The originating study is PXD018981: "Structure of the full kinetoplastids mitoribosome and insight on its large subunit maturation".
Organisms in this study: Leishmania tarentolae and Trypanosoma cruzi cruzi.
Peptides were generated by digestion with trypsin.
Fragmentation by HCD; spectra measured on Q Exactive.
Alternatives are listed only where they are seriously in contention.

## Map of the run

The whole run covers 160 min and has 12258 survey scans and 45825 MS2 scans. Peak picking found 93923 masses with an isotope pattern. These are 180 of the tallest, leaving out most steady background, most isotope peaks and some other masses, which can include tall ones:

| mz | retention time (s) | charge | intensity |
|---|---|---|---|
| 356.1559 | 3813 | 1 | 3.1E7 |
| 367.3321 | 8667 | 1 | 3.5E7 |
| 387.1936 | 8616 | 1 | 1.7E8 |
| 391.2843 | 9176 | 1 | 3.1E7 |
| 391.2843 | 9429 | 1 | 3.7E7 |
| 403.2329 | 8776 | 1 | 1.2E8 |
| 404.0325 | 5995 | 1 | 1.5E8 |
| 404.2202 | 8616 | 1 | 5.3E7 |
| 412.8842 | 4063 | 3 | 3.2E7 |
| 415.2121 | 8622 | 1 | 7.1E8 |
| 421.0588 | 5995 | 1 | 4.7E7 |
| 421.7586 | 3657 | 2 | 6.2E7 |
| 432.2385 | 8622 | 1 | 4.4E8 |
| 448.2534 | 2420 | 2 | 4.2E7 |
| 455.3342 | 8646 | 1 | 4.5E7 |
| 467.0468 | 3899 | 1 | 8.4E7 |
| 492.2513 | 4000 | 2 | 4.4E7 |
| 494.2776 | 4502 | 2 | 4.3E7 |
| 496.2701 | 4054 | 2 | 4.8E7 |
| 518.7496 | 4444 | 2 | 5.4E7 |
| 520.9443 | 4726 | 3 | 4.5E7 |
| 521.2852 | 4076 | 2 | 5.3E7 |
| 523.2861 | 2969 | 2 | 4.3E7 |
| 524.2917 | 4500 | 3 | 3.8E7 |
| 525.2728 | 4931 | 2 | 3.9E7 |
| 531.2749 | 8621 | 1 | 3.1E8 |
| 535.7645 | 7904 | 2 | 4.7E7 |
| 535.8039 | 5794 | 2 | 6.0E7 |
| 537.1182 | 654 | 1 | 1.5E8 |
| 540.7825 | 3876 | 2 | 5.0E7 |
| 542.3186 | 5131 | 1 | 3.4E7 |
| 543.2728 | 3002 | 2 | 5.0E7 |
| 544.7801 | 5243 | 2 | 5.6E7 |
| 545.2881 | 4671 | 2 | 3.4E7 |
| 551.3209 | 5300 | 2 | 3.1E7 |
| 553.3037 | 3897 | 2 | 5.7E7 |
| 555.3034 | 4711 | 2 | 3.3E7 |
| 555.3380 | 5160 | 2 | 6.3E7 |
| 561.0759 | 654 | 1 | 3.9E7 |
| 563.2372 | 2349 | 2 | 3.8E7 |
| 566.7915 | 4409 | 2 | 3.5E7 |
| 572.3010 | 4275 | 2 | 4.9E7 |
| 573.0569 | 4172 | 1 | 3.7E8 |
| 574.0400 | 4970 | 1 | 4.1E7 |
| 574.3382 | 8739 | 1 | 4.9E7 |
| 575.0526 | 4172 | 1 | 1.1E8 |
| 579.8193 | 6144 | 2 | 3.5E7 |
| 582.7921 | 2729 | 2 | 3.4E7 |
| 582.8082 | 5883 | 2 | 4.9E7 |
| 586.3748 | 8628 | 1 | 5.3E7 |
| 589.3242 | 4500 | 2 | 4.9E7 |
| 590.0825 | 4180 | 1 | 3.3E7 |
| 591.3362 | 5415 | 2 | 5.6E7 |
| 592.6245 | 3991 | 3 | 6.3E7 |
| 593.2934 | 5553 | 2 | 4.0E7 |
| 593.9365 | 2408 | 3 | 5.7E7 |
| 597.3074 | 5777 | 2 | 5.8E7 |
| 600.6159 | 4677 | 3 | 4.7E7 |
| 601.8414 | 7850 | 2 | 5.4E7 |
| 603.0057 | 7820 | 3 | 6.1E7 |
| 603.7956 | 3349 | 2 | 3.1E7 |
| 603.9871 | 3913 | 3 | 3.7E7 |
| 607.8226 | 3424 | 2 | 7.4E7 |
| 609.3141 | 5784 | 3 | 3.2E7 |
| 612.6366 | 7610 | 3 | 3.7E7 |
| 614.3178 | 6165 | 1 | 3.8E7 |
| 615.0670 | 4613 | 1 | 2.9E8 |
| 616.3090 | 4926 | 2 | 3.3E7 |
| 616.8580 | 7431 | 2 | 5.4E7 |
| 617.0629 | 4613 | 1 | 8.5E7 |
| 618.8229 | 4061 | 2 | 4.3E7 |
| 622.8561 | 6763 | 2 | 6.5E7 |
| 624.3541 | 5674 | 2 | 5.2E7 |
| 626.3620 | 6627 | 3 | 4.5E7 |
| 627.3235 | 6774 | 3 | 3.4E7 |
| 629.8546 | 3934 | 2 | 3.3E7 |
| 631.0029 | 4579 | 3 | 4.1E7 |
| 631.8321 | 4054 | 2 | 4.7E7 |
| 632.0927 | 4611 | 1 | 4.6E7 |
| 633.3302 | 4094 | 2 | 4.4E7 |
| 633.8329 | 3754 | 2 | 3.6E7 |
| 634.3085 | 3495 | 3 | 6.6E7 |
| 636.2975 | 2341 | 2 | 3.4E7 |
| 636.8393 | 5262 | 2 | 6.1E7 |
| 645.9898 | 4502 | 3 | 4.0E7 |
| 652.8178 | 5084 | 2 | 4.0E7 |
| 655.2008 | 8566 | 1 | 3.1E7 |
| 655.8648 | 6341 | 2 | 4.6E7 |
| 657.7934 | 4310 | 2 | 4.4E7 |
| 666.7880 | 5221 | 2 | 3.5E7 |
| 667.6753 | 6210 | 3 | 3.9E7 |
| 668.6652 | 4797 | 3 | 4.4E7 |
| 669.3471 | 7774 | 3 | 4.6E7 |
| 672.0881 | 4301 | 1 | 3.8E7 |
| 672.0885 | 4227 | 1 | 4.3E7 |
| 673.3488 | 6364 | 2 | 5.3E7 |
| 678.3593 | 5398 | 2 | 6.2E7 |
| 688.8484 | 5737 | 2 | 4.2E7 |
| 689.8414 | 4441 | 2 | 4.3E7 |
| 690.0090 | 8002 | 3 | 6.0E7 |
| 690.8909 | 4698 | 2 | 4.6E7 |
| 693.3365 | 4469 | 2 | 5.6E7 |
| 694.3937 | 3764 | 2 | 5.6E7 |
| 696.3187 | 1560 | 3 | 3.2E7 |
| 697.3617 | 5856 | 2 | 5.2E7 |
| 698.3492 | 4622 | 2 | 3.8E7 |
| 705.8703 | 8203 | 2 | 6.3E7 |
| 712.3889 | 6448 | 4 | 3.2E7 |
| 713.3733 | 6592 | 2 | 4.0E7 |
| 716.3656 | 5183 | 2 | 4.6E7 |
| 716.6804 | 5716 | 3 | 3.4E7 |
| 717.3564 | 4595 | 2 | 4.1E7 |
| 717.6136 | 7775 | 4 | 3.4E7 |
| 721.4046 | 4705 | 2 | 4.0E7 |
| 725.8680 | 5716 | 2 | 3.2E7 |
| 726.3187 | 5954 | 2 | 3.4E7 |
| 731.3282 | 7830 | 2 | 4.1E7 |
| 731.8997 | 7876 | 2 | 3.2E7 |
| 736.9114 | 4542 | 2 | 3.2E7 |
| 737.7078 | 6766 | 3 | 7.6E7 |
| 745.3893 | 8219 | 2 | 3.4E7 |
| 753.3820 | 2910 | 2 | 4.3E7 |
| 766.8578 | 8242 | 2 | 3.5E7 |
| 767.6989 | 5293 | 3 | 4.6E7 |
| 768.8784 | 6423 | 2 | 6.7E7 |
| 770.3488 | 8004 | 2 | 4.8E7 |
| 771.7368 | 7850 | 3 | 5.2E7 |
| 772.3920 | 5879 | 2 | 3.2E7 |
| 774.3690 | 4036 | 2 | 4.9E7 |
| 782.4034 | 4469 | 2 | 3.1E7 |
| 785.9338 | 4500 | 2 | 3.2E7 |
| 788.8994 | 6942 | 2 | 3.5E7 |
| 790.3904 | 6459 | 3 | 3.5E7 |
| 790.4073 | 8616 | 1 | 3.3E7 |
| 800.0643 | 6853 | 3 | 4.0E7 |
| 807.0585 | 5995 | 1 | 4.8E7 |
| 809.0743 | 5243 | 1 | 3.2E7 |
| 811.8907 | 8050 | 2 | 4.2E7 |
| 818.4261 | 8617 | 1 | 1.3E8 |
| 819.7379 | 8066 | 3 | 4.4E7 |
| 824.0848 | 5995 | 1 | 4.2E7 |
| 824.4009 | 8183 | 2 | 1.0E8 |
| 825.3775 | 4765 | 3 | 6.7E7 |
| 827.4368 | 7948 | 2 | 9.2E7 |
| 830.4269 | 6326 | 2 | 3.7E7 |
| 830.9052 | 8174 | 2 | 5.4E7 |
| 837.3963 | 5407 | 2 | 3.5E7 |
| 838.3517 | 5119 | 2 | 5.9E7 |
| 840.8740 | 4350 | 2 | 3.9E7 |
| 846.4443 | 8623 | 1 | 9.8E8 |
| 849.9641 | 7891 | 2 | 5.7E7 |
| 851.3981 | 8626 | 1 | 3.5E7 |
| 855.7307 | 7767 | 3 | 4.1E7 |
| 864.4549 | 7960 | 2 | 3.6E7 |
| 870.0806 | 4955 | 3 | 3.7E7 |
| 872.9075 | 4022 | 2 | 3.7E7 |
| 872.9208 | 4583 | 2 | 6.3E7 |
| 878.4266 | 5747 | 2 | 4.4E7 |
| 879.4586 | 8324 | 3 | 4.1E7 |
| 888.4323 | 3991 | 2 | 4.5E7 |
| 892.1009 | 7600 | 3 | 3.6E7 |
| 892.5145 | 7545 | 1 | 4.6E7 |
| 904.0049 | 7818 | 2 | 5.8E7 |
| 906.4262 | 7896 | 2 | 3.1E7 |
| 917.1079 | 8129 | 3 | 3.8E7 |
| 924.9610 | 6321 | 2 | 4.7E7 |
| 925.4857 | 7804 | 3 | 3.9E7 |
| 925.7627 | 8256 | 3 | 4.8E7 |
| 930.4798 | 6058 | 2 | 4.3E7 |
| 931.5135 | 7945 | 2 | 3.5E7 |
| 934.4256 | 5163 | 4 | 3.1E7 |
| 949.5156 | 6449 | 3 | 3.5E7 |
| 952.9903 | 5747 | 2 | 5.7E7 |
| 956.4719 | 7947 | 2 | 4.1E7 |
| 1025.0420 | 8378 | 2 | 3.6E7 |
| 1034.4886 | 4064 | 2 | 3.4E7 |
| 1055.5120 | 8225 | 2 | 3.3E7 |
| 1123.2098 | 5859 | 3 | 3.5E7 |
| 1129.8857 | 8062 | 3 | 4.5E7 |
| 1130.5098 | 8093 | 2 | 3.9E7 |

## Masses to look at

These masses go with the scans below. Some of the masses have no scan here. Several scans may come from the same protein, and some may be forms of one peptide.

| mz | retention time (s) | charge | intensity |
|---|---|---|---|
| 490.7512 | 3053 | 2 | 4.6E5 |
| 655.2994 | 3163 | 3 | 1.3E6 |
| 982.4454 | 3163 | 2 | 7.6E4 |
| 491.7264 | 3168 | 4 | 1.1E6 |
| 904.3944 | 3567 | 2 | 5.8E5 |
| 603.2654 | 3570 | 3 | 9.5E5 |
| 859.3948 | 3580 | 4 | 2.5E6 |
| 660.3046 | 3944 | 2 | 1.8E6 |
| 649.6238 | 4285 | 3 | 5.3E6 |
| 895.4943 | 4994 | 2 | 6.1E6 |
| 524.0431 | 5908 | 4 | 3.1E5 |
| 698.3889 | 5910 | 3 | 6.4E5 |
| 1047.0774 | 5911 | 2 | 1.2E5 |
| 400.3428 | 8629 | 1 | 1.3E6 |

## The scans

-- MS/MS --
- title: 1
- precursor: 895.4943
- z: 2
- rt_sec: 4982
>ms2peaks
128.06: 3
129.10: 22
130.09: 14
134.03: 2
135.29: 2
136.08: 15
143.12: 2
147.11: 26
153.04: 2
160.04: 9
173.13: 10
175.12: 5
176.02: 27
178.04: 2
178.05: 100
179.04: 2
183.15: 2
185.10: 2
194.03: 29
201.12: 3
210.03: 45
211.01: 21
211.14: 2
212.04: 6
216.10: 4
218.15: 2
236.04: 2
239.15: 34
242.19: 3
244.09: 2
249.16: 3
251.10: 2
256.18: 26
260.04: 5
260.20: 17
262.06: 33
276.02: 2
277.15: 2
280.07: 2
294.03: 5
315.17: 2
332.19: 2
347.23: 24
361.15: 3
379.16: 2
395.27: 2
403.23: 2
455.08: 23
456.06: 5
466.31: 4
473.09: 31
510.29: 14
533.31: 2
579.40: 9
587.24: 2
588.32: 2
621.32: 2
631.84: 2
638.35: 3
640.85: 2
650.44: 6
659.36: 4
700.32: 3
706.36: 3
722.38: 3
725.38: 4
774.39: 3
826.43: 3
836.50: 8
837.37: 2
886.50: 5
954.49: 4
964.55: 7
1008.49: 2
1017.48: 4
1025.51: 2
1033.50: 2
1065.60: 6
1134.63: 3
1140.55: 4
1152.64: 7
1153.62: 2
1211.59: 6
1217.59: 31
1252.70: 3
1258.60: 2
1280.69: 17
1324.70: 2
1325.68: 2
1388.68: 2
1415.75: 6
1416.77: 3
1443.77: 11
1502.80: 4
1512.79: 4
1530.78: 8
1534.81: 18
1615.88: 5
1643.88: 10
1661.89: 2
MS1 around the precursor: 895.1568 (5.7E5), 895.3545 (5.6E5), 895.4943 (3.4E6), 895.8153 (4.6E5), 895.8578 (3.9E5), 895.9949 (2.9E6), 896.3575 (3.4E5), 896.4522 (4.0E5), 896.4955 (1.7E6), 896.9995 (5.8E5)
Assignments:
y1 +K 147.11
y2 +L 260.20
y3 +S 347.23
y4 +Y 510.29
y5 +Q 638.35
y6 +S 725.38
y7 +T 826.43
y8 +Q 954.49
y10 +GE 1140.55
y11 +A 1211.59
y14 +PLL 1534.81
b2 +VR 256.18
b4 +PL 466.31
b5 +L 579.40
b6 +A 650.44
b8 +GE 836.50
b9 +Q 964.55
b10 +T 1065.60
b10^2 533.31
b11 +S 1152.64
b12 +Q 1280.69
b12^2 640.85
b13 +Y 1443.77
b13^2 722.38
b14 +S 1530.78
b15 +L 1643.88
y1-H2O 129.10
y1-NH3 130.09
y2-H2O 242.19
y5-NH3 621.32
b2-NH3 239.15
b11-H2O 1134.63
b12-H2O^2 631.84
b14-H2O 1512.79
a12 1252.70
a14 1502.80
a15 1615.88
prec-H2O^2 886.50
internal SQY-H2O 361.15
internal SQY 379.16
internal PLLA 395.27
immonium Y 136.08
What it could be:
1. VRPLLAGEQTSQYSLK (99%)
Source protein: G domain-containing protein (LtaPh_3232400, A0A640KQH9)
Probably co-isolated: KKFEYSYEDVVANAK, 2+, precursor 895.95. Ions: y2 218.15, y3 332.19, y4 403.23, y9 1008.49, y11 1258.60

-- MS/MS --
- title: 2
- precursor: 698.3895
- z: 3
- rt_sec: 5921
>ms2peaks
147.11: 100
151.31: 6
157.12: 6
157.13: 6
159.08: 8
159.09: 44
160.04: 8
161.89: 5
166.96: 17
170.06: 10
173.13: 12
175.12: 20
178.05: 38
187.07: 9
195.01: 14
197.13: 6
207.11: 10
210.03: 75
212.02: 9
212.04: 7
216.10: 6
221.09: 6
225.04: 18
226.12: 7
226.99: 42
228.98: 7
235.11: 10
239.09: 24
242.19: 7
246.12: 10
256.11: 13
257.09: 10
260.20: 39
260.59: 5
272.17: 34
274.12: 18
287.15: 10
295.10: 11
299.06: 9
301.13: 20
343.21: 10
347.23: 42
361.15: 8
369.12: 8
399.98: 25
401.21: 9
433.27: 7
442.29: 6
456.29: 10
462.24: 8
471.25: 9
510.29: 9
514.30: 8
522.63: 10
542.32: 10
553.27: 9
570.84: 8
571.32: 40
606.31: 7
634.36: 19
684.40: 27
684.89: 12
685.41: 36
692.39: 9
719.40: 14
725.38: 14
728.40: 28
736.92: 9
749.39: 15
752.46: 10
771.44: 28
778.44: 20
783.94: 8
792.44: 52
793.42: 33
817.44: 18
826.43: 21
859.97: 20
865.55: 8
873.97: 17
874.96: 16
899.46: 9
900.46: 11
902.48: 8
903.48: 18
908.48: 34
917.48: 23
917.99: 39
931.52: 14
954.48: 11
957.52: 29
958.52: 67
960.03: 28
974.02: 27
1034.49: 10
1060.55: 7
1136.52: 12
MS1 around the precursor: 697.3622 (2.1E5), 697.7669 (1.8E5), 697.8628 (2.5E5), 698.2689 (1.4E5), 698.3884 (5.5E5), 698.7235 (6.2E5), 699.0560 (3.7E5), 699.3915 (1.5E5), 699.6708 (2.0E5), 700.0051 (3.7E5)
Relative to scan 1, the neutral mass is about 303.17 Da heavier. Shared peaks include scan 1's y1, y2, y3, y4, y6, y7 and y8. Shifted by that mass, divided by the ion's charge: that scan's b10^2 to 684.89 (b12^2 here), b12^2 to 792.44 (b14^2 here), b13^2 to 873.97 (b15^2 here).
Assignments:
y1 +K 147.11
y2 +L 260.20
y3 +S 347.23
y4 +Y 510.29
y6 +SQ 725.38
y7 +T 826.43
y8 +Q 954.48
b11^2 634.36
b12^2 +T 684.89
b13^2 +S 728.40
b14^2 +Q 792.44
b15^2 +Y 873.97
b16^2 +S 917.48
b17^2 +L 974.02
y2-H2O 242.19
b2-NH3 287.15
b4-NH3 542.32
b6-NH3 752.46
b7-NH3 865.55
b7-NH3^2 433.27
b13-H2O^2 719.40
b16-H2O^2 908.48
prec-H2O^3 692.39
b16^2 iso1 917.99
What it could be:
1. FRVRPLLAGEQTSQYSLK (90%)
Source protein: G domain-containing protein (LtaPh_3232400, A0A640KQH9)

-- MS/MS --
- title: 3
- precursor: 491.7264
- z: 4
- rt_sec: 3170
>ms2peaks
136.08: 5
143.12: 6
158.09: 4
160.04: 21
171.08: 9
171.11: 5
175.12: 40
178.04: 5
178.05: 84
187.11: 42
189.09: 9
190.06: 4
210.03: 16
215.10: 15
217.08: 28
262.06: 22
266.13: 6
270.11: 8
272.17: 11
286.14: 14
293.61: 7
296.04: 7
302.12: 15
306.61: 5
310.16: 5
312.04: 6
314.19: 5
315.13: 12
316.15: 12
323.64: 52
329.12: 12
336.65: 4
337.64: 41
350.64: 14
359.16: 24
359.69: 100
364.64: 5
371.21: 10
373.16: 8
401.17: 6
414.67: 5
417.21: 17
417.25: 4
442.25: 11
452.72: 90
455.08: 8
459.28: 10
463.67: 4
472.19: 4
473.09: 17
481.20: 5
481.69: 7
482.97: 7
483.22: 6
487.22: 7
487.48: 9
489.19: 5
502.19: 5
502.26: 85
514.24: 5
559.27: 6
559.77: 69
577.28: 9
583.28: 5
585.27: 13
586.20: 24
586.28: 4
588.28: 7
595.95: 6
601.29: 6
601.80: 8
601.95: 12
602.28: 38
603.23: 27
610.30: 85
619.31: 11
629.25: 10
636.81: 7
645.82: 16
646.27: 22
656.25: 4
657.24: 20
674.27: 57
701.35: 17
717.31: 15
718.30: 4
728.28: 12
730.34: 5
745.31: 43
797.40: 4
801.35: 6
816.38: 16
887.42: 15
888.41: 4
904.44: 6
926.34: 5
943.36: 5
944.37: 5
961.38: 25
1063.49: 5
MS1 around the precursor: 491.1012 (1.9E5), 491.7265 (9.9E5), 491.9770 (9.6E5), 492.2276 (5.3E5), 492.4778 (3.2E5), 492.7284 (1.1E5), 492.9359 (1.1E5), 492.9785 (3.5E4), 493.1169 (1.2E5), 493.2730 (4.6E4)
Assignments:
y1 +R 175.12
y4 +AGR 459.28
y5 +C(+57.02) 619.31
y5^2 310.16
y6^2 +V 359.69
y7^2 +D 417.21
y8 +A 904.44
y8^2 452.72
y9^2 +V 502.26
y10^2 +D 559.77
y11^2 +T 610.30
y12^2 +A 645.82
y17^3 601.95
b4 489.19
b5 +N 603.23
b5^2 302.12
b6 +A 674.27
b6^2 337.64
b7 +A 745.31
b7^2 373.16
b9 +TD 961.38
b9^2 481.20
y1-NH3 158.09
y2-NH3 314.19
y3-NH3 371.21
y4-NH3 442.25
y5-NH3 602.28
y6-NH3 701.35
y7-NH3 816.38
y8-NH3 887.42
y11-H2O^2 601.29
y12-H2O^2 636.81
b5-NH3 586.20
b5-NH3^2 293.61
b6-H2O 656.25
b6-NH3 657.24
b6-NH3^2 329.12
b7-NH3 728.28
b7-NH3^2 364.64
b8-H2O^2 414.67
b9-H2O 943.36
b9-H2O^2 472.19
a2 190.06
a6 646.27
a7 717.31
prec-H2O^4 487.22
prec-NH3^4 487.48
internal VA-CO 143.12
internal VA 171.11
internal DV-CO 187.11
internal TD-CO 189.09
internal DV 215.10
internal TD 217.08
internal DVA 286.14
internal TDV 316.15
internal AATD 359.16
internal DVAD 401.17
b9-H2O iso1 944.37
What it could be:
1. C(+57.02)GDRNAATDVADVC(+57.02)AGRR (99%)
Source protein: G domain-containing protein (LtaPh_3232400, A0A640KQH9)

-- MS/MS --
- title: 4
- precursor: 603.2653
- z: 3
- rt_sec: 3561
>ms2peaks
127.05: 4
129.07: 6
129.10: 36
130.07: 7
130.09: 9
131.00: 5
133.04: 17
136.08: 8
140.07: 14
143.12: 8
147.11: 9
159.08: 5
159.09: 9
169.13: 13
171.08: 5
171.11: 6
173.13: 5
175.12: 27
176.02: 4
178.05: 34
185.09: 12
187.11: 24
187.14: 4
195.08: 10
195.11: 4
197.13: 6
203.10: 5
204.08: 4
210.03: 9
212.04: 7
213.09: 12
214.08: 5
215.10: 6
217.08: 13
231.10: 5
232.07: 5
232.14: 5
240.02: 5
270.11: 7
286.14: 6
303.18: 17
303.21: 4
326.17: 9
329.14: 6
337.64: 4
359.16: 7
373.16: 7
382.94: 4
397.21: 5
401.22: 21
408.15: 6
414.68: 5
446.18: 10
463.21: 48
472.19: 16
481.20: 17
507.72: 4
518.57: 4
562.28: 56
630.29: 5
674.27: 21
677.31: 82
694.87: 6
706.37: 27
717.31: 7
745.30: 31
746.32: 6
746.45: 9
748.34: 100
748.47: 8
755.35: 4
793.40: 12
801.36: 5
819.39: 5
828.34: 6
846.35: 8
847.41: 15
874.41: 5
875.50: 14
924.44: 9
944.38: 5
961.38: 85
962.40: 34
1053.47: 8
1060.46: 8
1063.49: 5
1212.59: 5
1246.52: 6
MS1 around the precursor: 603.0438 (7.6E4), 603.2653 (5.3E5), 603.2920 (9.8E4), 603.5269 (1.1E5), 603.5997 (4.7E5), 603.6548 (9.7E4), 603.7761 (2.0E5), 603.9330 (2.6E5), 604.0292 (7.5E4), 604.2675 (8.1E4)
Compared with scan 3, this peptide measures about 156.10 Da lighter. The peaks in common include scan 3's b6, b6^2, b7, b7^2, b9, b9^2 and y1. Shifted by that mass: that scan's y4 to 303.18 (y3 here), y5 to 463.21 (y4 here), y8 to 748.34 (y7 here).
Assignments:
y1 +R 175.12
y2 +G 232.14
y3 +A 303.18
y4 +C(+57.02) 463.21
y5 +V 562.28
y6 +D 677.31
y7 +A 748.34
y8 +V 847.41
y10 +TD 1063.49
b6 674.27
b6^2 337.64
b7 +A 745.30
b7^2 373.16
b8 +T 846.35
b9 +D 961.38
b9^2 481.20
b10 +V 1060.46
b12 +AD 1246.52
y4-NH3 446.18
b8-H2O 828.34
b8-H2O^2 414.68
b9-H2O^2 472.19
a1 133.04
a7 717.31
internal AG 129.07
internal VA-CO 143.12
internal VA 171.11
internal DV-CO 187.11
internal C(+57.02)A-CO 204.08
internal DV 215.10
internal TD 217.08
internal C(+57.02)A 232.07
internal DVA 286.14
internal AATD 359.16
What it could be:
1. C(+57.02)GDRNAATDVADVC(+57.02)AGR (99%)
Source protein: G domain-containing protein (LtaPh_3232400, A0A640KQH9)
Probably co-isolated: ETGSSASGDRDVPVEMSPAHPER, 4+, precursor 603.53. Ions: b2 231.10, y3 401.22, y6 706.37, y7 793.40, y8 924.44

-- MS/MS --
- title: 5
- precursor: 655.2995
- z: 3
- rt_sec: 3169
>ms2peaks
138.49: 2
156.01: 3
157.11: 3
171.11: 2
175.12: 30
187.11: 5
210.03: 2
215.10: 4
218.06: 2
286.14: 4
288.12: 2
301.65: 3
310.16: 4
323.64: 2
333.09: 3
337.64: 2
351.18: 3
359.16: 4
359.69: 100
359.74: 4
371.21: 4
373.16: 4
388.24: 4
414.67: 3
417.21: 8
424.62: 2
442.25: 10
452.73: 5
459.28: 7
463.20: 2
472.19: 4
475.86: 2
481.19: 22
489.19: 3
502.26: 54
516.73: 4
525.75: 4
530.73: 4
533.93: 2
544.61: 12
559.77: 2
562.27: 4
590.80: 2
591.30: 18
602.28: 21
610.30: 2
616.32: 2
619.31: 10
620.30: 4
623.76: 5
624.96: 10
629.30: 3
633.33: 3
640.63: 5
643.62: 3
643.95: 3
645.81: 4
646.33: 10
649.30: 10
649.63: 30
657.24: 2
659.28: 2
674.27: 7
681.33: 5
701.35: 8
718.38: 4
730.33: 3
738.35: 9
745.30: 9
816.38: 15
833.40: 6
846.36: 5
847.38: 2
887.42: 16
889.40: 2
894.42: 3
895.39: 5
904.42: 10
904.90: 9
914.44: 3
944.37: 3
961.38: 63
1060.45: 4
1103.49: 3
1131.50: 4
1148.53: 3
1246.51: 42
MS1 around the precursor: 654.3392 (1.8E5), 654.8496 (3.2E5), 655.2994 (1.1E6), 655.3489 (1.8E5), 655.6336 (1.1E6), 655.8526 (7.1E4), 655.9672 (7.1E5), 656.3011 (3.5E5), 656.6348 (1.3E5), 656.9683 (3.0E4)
Same neutral mass as scan 3, at another charge and at about the same time. Recurring here: scan 3's y5^2, y6^2, y7^2, y8^2, y9^2, y10^2, y11^2 and y12^2.
Assignments:
y1 +R 175.12
y3 +GR 388.24
y4 +A 459.28
y5 +C(+57.02) 619.31
y5^2 310.16
y6 +V 718.38
y6^2 359.69
y7 +D 833.40
y7^2 417.21
y8^2 +A 452.73
y9^2 +V 502.26
y10^2 +D 559.77
y11^2 +T 610.30
y12^2 +A 645.81
y13^2 +A 681.33
y14^2 +N 738.35
y15^3 +R 544.61
b2 +C(+57.02)G 218.06
b3 +D 333.09
b4 +R 489.19
b6 +NA 674.27
b6^2 337.64
b7 +A 745.30
b7^2 373.16
b8 +T 846.36
b9 +D 961.38
b9^2 481.19
b10 +V 1060.45
b10^2 530.73
b12 +AD 1246.51
b12^2 623.76
b17^2 895.39
y1-H2O 157.11
y3-NH3 371.21
y4-NH3 442.25
y5-NH3 602.28
y5-NH3^2 301.65
y6-NH3 701.35
y6-NH3^2 351.18
y7-NH3 816.38
y8-NH3 887.42
b6-NH3 657.24
b8-H2O^2 414.67
b9-H2O^2 472.19
prec-H2O^3 649.30
prec-NH3^3 649.63
internal VA 171.11
internal DV-CO 187.11
internal DV 215.10
internal DVA 286.14
internal ATD 288.12
internal AATD 359.16
What it could be:
1. C(+57.02)GDRNAATDVADVC(+57.02)AGRR (99%)
Source protein: G domain-containing protein (LtaPh_3232400, A0A640KQH9)

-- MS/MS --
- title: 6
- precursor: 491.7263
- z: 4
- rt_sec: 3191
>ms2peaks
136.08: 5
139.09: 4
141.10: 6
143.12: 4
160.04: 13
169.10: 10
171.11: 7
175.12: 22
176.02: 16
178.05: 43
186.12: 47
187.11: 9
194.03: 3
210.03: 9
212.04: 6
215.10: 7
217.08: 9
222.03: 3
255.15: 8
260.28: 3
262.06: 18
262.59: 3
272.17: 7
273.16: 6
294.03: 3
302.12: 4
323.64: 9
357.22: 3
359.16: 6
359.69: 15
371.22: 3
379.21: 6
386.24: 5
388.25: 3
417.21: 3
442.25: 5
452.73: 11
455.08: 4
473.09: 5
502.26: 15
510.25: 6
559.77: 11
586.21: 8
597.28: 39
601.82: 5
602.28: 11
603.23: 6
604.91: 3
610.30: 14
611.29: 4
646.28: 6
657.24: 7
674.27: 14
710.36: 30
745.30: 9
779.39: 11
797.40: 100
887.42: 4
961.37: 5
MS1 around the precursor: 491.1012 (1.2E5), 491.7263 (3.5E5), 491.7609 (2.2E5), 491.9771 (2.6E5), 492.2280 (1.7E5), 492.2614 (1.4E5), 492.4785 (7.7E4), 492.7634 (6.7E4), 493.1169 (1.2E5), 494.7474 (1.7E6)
Same precursor as scan 3 and at about the same time. Recurring here: that scan's b9, y1, y6^2, y7^2, y8^2, y9^2, y10^2 and y11^2.
Assignments:
y1 +R 175.12
y3 +GR 388.25
y6^2 +VC(+57.02)A 359.69
y7^2 +D 417.21
y8^2 +A 452.73
y9^2 +V 502.26
y10^2 +D 559.77
y11^2 +T 610.30
b5 603.23
b5^2 302.12
b6 +A 674.27
b7 +A 745.30
b9 +TD 961.37
y3-NH3 371.22
y4-NH3 442.25
y5-NH3 602.28
y8-NH3 887.42
b5-NH3 586.21
b6-NH3 657.24
a6 646.28
internal AATD 359.16
What it could be:
1. C(+57.02)GDRNAATDVADVC(+57.02)AGRR (99%)
Source protein: G domain-containing protein (LtaPh_3232400, A0A640KQH9)
Probably co-isolated: GKSLSMGFR, 2+, precursor 491.76. Ions: b2 186.12, b3 273.16, y3 379.21, b4 386.24, y4 510.25, y5 597.28, y6 710.36, y7 797.40

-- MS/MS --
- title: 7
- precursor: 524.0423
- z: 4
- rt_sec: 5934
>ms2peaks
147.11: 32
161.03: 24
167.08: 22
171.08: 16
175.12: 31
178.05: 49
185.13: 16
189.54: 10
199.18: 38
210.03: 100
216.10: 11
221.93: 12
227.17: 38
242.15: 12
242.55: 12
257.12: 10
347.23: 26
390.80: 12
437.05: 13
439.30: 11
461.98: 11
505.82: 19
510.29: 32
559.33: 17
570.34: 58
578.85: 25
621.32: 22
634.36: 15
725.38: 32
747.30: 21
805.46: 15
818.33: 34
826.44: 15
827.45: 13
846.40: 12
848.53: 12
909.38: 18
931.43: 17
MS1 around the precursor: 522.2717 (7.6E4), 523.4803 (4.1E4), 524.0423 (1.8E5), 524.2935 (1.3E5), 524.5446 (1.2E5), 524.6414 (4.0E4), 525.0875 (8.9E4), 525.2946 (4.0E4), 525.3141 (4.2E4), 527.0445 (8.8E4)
Same neutral mass as scan 2, at another charge and at about the same time. The peaks in common include scan 2's b11^2, y1, y3, y4, y6 and y7.
Assignments:
y1 +K 147.11
y3 +SL 347.23
y4 +Y 510.29
y6 +SQ 725.38
y7 +T 826.44
b9^2 505.82
b10^2 +E 570.34
b11^2 +Q 634.36
y5-NH3 621.32
internal LAG 242.15
What it could be:
1. FRVRPLLAGEQTSQYSLK (90%)
Source protein: G domain-containing protein (LtaPh_3232400, A0A640KQH9)

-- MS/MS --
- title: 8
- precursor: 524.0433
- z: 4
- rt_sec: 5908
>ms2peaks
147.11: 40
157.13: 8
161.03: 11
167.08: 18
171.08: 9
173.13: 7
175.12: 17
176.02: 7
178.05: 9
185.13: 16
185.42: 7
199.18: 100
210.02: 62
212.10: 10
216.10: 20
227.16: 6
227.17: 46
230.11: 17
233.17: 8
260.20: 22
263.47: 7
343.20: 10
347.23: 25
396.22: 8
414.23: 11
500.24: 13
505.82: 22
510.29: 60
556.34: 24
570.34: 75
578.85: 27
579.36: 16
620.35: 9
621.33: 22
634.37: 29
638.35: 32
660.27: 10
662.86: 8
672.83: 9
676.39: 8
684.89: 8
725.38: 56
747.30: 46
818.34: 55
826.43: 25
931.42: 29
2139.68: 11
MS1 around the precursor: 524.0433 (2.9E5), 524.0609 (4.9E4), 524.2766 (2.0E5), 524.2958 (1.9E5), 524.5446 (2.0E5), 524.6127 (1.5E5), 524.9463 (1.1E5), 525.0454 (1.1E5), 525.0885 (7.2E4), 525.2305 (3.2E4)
The same neutral mass as scan 2, in a different charge state and at about the same time. Shared peaks include that scan's b11^2, b12^2, y1, y2, y3, y4, y6 and y7.
Assignments:
y1 +K 147.11
y2 +L 260.20
y3 +S 347.23
y4 +Y 510.29
y5 +Q 638.35
y6 +S 725.38
y7 +T 826.43
b9^2 505.82
b10^2 +E 570.34
b11^2 +Q 634.37
b12^2 +T 684.89
y5-NH3 621.33
What it could be:
1. FRVRPLLAGEQTSQYSLK (99%)
Source protein: G domain-containing protein (LtaPh_3232400, A0A640KQH9)
Probably co-isolated: LLLATQLASC(+57.02)GMHR, 3+, precursor 524.28. Ions: y1 175.12, b2 227.17, y4 500.24, y5 660.27, y6 747.30, y7 818.34, y8 931.42

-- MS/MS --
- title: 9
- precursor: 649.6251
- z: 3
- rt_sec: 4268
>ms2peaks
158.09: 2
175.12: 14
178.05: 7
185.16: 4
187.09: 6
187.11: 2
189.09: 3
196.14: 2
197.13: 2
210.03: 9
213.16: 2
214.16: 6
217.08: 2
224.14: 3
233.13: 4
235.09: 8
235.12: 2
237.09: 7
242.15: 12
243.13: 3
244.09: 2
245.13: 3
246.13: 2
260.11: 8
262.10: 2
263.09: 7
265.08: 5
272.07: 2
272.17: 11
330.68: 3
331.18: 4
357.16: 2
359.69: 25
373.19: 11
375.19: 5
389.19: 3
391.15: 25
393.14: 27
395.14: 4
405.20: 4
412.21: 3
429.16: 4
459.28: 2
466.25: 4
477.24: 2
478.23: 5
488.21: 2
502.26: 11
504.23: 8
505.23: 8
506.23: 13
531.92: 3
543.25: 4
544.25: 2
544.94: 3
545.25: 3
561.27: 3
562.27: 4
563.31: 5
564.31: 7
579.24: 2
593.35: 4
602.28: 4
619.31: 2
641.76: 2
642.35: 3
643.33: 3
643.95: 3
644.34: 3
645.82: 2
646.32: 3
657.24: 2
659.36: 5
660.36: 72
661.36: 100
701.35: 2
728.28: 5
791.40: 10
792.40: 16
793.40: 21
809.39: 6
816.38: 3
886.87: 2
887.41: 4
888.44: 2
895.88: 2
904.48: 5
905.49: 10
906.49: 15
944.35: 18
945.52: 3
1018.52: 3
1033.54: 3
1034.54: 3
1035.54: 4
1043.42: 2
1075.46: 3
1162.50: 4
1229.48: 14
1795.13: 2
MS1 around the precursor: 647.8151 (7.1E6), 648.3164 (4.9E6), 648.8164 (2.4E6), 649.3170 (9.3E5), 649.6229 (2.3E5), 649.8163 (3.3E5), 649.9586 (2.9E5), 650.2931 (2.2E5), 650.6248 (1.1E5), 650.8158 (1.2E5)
Assignments:
y1 +R 175.12
y4 +AGR 459.28
y5 +C(+57.02) 619.31
y6^2 +V 359.69
y9^2 +VAD 502.26
y12^2 +ATD 645.82
b6 657.24
b7 +A 728.28
b9 +TD 944.35
b10 +V 1043.42
b12 +AD 1229.48
b17^2 886.87
y1-NH3 158.09
y5-NH3 602.28
y6-NH3 701.35
y7-NH3 816.38
y8-NH3 887.41
prec-NH3^3 643.95
y12^2 iso1 646.32
What it could be:
1. C(+57.02)GDRN(-17.03)AATDVADVC(+57.02)AGRR (35%)
Source protein: G domain-containing protein (LtaPh_3232400, A0A640KQH9), if the peptide is right

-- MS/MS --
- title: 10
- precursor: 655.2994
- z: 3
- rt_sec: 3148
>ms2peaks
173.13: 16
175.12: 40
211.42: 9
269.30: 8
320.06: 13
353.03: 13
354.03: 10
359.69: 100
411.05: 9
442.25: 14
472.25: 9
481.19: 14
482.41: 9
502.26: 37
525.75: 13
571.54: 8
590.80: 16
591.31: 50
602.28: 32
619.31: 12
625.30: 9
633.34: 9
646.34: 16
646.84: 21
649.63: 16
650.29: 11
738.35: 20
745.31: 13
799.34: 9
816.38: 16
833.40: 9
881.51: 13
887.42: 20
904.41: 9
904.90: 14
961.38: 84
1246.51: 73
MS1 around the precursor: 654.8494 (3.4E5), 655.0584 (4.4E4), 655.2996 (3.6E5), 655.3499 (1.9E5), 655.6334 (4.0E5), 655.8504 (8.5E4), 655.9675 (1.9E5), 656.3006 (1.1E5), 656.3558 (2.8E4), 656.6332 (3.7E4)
Same neutral mass as scan 3, at another charge and at about the same time. The peaks in common include scan 3's b9, b9^2, y1, y5, y6^2 and y9^2.
Assignments:
y1 +R 175.12
y5 619.31
y6^2 +V 359.69
y7 +D 833.40
y9^2 +VA 502.26
y14^2 738.35
b9 961.38
b9^2 481.19
b12 +VAD 1246.51
y4-NH3 442.25
y5-NH3 602.28
y7-NH3 816.38
y8-NH3 887.42
What it could be:
1. C(+57.02)GDRNAATDVADVC(+57.02)AGRR (90%)
Source protein: G domain-containing protein (LtaPh_3232400, A0A640KQH9)

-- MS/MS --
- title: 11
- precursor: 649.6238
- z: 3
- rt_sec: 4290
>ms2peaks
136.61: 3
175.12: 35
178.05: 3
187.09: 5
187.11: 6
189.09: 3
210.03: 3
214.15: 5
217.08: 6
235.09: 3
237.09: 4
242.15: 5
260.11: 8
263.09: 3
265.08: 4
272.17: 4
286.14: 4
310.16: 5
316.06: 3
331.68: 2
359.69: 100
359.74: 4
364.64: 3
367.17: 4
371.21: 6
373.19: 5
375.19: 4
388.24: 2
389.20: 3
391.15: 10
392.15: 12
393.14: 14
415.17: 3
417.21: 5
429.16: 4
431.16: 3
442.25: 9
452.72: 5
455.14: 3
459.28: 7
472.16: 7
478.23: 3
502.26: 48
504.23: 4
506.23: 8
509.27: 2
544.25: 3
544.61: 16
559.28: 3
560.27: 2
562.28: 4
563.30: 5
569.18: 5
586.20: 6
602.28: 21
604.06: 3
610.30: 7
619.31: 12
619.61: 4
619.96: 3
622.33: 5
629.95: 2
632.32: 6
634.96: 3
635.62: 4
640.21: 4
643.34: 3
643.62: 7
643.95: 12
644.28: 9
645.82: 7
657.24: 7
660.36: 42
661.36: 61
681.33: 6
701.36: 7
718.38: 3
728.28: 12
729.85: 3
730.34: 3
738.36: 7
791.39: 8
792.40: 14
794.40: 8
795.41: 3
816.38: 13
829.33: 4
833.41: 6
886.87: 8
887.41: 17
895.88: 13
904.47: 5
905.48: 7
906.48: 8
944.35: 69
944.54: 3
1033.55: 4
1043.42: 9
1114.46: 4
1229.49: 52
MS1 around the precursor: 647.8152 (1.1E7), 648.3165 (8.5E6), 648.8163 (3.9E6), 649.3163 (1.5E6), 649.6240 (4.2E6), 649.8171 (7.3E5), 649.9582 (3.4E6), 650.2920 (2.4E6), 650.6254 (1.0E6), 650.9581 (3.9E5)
Against scan 6, the neutral mass is about 17.03 Da lighter. Shared peaks include that scan's y1, y3, y6^2, y7^2, y8^2, y9^2 and y11^2. Moved by the same mass: scan 6's b5 to 586.20, b6 to 657.24, b7 to 728.28, b9 to 944.35.
Assignments:
y1 +R 175.12
y3 +GR 388.24
y4 +A 459.28
y5 +C(+57.02) 619.31
y5^2 310.16
y6 +V 718.38
y6^2 359.69
y7 +D 833.41
y7^2 417.21
y8^2 +A 452.72
y9^2 +V 502.26
y11^2 +TD 610.30
y12^2 +A 645.82
y13^2 +A 681.33
y14^2 +N 738.36
y15^3 +R 544.61
b3 +C(+39.99)GD 316.06
b4 +R 472.16
b5 +N 586.20
b6 +A 657.24
b7 +A 728.28
b7^2 364.64
b8 +T 829.33
b8^2 415.17
b9 +D 944.35
b10 +V 1043.42
b11 +A 1114.46
b12 +D 1229.49
b17^2 886.87
y3-NH3 371.21
y4-NH3 442.25
y5-NH3 602.28
y6-NH3 701.36
y7-NH3 816.38
y8-NH3 887.41
y14-NH3^2 729.85
b4-NH3 455.14
b5-NH3 569.18
b6-NH3 640.21
prec-H2O^3 643.62
prec-NH3^3 643.95
internal TD-CO 189.09
internal TD 217.08
internal VC(+57.02) 260.11
internal DVA 286.14
What it could be:
1. C(+39.99)GDRNAATDVADVC(+57.02)AGRR (70%)
Source protein: G domain-containing protein (LtaPh_3232400, A0A640KQH9), if the peptide is right

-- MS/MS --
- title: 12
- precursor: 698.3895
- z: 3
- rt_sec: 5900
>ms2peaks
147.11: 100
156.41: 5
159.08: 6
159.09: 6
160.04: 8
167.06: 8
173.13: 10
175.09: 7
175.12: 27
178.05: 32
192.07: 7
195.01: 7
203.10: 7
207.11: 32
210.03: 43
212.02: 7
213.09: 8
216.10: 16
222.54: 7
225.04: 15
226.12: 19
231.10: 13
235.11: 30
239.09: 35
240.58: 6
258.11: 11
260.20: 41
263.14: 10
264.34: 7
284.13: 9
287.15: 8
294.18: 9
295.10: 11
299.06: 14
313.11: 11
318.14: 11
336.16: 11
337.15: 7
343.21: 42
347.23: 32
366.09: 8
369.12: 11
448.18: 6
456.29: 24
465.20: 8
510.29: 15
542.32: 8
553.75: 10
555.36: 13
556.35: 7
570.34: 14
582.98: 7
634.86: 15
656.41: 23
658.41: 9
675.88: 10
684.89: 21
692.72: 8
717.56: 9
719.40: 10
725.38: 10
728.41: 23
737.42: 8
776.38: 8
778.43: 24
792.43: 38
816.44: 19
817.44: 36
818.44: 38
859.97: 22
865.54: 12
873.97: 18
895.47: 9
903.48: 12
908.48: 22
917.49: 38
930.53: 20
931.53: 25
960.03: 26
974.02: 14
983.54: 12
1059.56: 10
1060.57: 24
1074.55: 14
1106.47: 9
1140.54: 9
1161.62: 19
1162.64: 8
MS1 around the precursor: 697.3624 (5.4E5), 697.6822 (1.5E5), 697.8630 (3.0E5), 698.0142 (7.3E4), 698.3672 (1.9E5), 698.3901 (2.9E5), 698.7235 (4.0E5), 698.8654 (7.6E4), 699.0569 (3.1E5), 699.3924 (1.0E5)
The same precursor as scan 2 and at about the same time. Shared peaks include that scan's b15^2, b16^2, b17^2, y1, y2, y3, y4 and y6.
Assignments:
y1 +K 147.11
y2 +L 260.20
y3 +S 347.23
y4 +Y 510.29
y6 +SQ 725.38
y10 1140.54
b5 656.41
b10^2 570.34
b12^2 +QT 684.89
b13^2 +S 728.41
b14^2 +Q 792.43
b15^2 +Y 873.97
b16^2 +S 917.49
b17^2 +L 974.02
b2-NH3 287.15
b4-NH3 542.32
b7-NH3 865.54
b12-H2O^2 675.88
b13-H2O^2 719.40
b16-H2O^2 908.48
prec-NH3^3 692.72
internal AGE 258.11
What it could be:
1. FRVRPLLAGEQTSQYSLK (99%)
Source protein: G domain-containing protein (LtaPh_3232400, A0A640KQH9)
Probably co-isolated: YATELC(+57.02)TVLPAR, 2+, precursor 697.36. Ions: y1 175.12, b2 235.11, b3 336.16, y3 343.21, y4 456.29, b4 465.20, y5 555.36, y7 816.44

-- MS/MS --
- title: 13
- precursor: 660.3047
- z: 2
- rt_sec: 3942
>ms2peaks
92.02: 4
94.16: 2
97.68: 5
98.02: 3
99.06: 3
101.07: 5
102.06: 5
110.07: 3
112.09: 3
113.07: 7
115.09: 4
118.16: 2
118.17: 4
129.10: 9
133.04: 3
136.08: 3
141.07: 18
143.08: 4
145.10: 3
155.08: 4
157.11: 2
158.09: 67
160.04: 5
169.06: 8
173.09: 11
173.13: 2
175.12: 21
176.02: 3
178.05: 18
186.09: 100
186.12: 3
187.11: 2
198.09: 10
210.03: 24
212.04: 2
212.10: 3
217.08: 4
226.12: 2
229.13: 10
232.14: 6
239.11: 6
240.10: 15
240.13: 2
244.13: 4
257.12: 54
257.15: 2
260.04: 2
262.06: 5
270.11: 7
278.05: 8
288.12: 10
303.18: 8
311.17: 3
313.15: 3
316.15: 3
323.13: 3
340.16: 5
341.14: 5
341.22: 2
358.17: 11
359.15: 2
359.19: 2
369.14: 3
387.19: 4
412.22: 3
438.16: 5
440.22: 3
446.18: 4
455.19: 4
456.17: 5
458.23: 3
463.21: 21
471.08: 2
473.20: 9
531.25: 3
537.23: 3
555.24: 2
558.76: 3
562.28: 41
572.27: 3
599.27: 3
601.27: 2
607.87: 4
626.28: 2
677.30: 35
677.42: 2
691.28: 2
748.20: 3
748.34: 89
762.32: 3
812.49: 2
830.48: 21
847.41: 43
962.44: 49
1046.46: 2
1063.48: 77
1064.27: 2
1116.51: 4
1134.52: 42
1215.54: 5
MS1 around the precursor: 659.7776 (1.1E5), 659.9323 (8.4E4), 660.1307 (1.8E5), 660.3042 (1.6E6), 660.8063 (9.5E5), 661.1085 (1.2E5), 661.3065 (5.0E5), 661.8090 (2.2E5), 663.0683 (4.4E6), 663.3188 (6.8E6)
Compared with scan 4, the neutral mass is about 488.18 Da lighter. Recurring here: that scan's y2, y3, y4, y5, y6, y7, y8 and y10. Moved by the same mass: that scan's b6 to 186.09 (b2 here), b7 to 257.12 (b3 here), b8 to 358.17 (b4 here), b9 to 473.20 (b5 here), b10 to 572.27 (b6 here).
Assignments:
y1 +R 175.12
y2 +G 232.14
y3 +A 303.18
y4 +C(+57.02) 463.21
y5 +V 562.28
y6 +D 677.30
y7 +A 748.34
y8 +V 847.41
y9 +D 962.44
y10 +T 1063.48
y11 +A 1134.52
b2 +NA 186.09
b3 +A 257.12
b4 +T 358.17
b5 +D 473.20
b6 +V 572.27
y1-H2O 157.11
y4-NH3 446.18
y10-NH3 1046.46
y11-H2O 1116.51
y11-H2O^2 558.76
b2-NH3 169.06
b3-H2O 239.11
b3-NH3 240.10
b4-H2O 340.16
b4-NH3 341.14
b5-H2O 455.19
b5-NH3 456.17
b6-NH3 555.24
b7-NH3 626.28
a2 158.09
a3 229.13
internal AA-CO 115.09
internal AA 143.08
internal AT-CO 145.10
internal AT-H2O 155.08
internal AT 173.09
internal TD 217.08
internal AAT-H2O 226.12
internal AAT 244.13
internal ATD-H2O 270.11
internal ATD 288.12
internal TDV 316.15
internal AATD 359.15
internal ATDV 387.19
immonium R-NH3 112.09
immonium C(cam) 133.04
What it could be:
1. NAATDVADVC(+57.02)AGR (99%)
Source protein: G domain-containing protein (LtaPh_3232400, A0A640KQH9)

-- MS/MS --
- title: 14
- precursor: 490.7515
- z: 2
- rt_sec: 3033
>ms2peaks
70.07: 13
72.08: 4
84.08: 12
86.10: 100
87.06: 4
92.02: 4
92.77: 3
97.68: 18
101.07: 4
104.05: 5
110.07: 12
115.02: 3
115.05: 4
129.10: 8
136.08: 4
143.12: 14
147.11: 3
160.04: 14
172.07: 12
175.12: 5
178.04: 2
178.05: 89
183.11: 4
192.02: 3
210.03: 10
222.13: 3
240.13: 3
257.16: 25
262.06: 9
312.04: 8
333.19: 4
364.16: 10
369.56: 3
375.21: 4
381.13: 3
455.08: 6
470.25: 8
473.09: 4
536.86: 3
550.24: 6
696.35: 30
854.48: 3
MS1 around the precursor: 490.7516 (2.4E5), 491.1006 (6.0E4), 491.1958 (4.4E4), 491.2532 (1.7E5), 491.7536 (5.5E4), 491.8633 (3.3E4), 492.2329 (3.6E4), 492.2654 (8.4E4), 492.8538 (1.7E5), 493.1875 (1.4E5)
Assignments:
y1 +K 147.11
y2 +W 333.19
y3 +H 470.25
y5 +PE 696.35
b2 +GG 115.05
b3 +G 172.07
y1-H2O 129.10
a2 87.06
internal PEH 364.16
internal PEHW 550.24
immonium P 70.07
immonium K-NH3 84.08
immonium L/I 86.10
immonium H 110.07
What it could be:
1. GGGLPEHWK (99%)
Source protein: G domain-containing protein (LtaPh_3232400, A0A640KQH9)

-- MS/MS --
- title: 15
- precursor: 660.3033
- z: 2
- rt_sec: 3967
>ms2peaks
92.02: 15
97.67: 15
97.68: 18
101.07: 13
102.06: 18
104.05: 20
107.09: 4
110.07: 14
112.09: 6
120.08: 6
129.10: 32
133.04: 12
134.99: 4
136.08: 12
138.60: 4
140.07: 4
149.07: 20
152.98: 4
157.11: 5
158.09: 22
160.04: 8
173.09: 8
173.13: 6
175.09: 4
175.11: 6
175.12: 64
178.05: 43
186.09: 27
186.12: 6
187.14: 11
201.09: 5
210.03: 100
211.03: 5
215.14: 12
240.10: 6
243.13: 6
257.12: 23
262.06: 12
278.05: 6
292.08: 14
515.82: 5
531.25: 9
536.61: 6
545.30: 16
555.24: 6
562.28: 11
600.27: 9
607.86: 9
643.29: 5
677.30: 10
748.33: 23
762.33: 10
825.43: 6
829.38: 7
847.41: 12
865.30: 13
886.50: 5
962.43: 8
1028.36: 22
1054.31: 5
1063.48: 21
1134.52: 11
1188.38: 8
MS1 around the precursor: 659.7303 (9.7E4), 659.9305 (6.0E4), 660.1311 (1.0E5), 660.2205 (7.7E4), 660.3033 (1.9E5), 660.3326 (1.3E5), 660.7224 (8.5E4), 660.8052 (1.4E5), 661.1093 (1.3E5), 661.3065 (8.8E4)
The same precursor as scan 13 and at about the same time. The peaks in common include that scan's y1, y5, y6, y7, y8, y9, y10 and y11.
Assignments:
y1 +R 175.12
y5 562.28
y6 +D 677.30
y7 +A 748.33
y8 +V 847.41
y9 +D 962.43
y10 +T 1063.48
y11 +A 1134.52
b2 +NA 186.09
b3 +A 257.12
b7 643.29
y1-H2O 157.11
y8-H2O 829.38
b3-NH3 240.10
b6-NH3 555.24
a2 158.09
immonium R-NH3 112.09
immonium C(cam) 133.04
What it could be:
1. NAATDVADVC(+57.02)AGR (99%)
Source protein: G domain-containing protein (LtaPh_3232400, A0A640KQH9)

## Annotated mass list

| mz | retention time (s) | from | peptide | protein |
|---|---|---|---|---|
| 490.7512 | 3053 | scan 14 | GGGLPEHWK | G domain-containing protein (A0A640KQH9) |
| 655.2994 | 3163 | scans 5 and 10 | C(+57.02)GDRNAATDVADVC(+57.02)AGRR | G domain-containing protein (A0A640KQH9) |
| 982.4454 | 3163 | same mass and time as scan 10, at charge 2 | C(+57.02)GDRNAATDVADVC(+57.02)AGRR | G domain-containing protein (A0A640KQH9) |
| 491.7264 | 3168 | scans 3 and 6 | C(+57.02)GDRNAATDVADVC(+57.02)AGRR | G domain-containing protein (A0A640KQH9) |
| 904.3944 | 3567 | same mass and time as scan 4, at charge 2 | C(+57.02)GDRNAATDVADVC(+57.02)AGR | G domain-containing protein (A0A640KQH9) |
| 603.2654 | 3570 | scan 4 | C(+57.02)GDRNAATDVADVC(+57.02)AGR | G domain-containing protein (A0A640KQH9) |
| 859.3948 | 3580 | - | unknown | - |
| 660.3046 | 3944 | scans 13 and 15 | NAATDVADVC(+57.02)AGR | G domain-containing protein (A0A640KQH9) |
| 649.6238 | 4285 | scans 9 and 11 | C(+39.99)GDRNAATDVADVC(+57.02)AGRR (uncertain) | G domain-containing protein (A0A640KQH9), if the peptide is right |
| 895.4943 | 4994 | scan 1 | VRPLLAGEQTSQYSLK | G domain-containing protein (A0A640KQH9) |
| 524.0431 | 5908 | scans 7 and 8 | FRVRPLLAGEQTSQYSLK | G domain-containing protein (A0A640KQH9) |
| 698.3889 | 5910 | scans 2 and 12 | FRVRPLLAGEQTSQYSLK | G domain-containing protein (A0A640KQH9) |
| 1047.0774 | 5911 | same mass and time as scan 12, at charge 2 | FRVRPLLAGEQTSQYSLK | G domain-containing protein (A0A640KQH9) |
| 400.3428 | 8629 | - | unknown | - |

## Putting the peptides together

- Scans 1, 2, 3, 4, 5, 6, 7, 8, 10, 12, 13, 14 and 15: 6 peptides of G domain-containing protein (LtaPh_3232400, A0A640KQH9). These scans cover residues 463-471 and 473-508 of its 774 residues. Scans 9 and 11 may belong here too.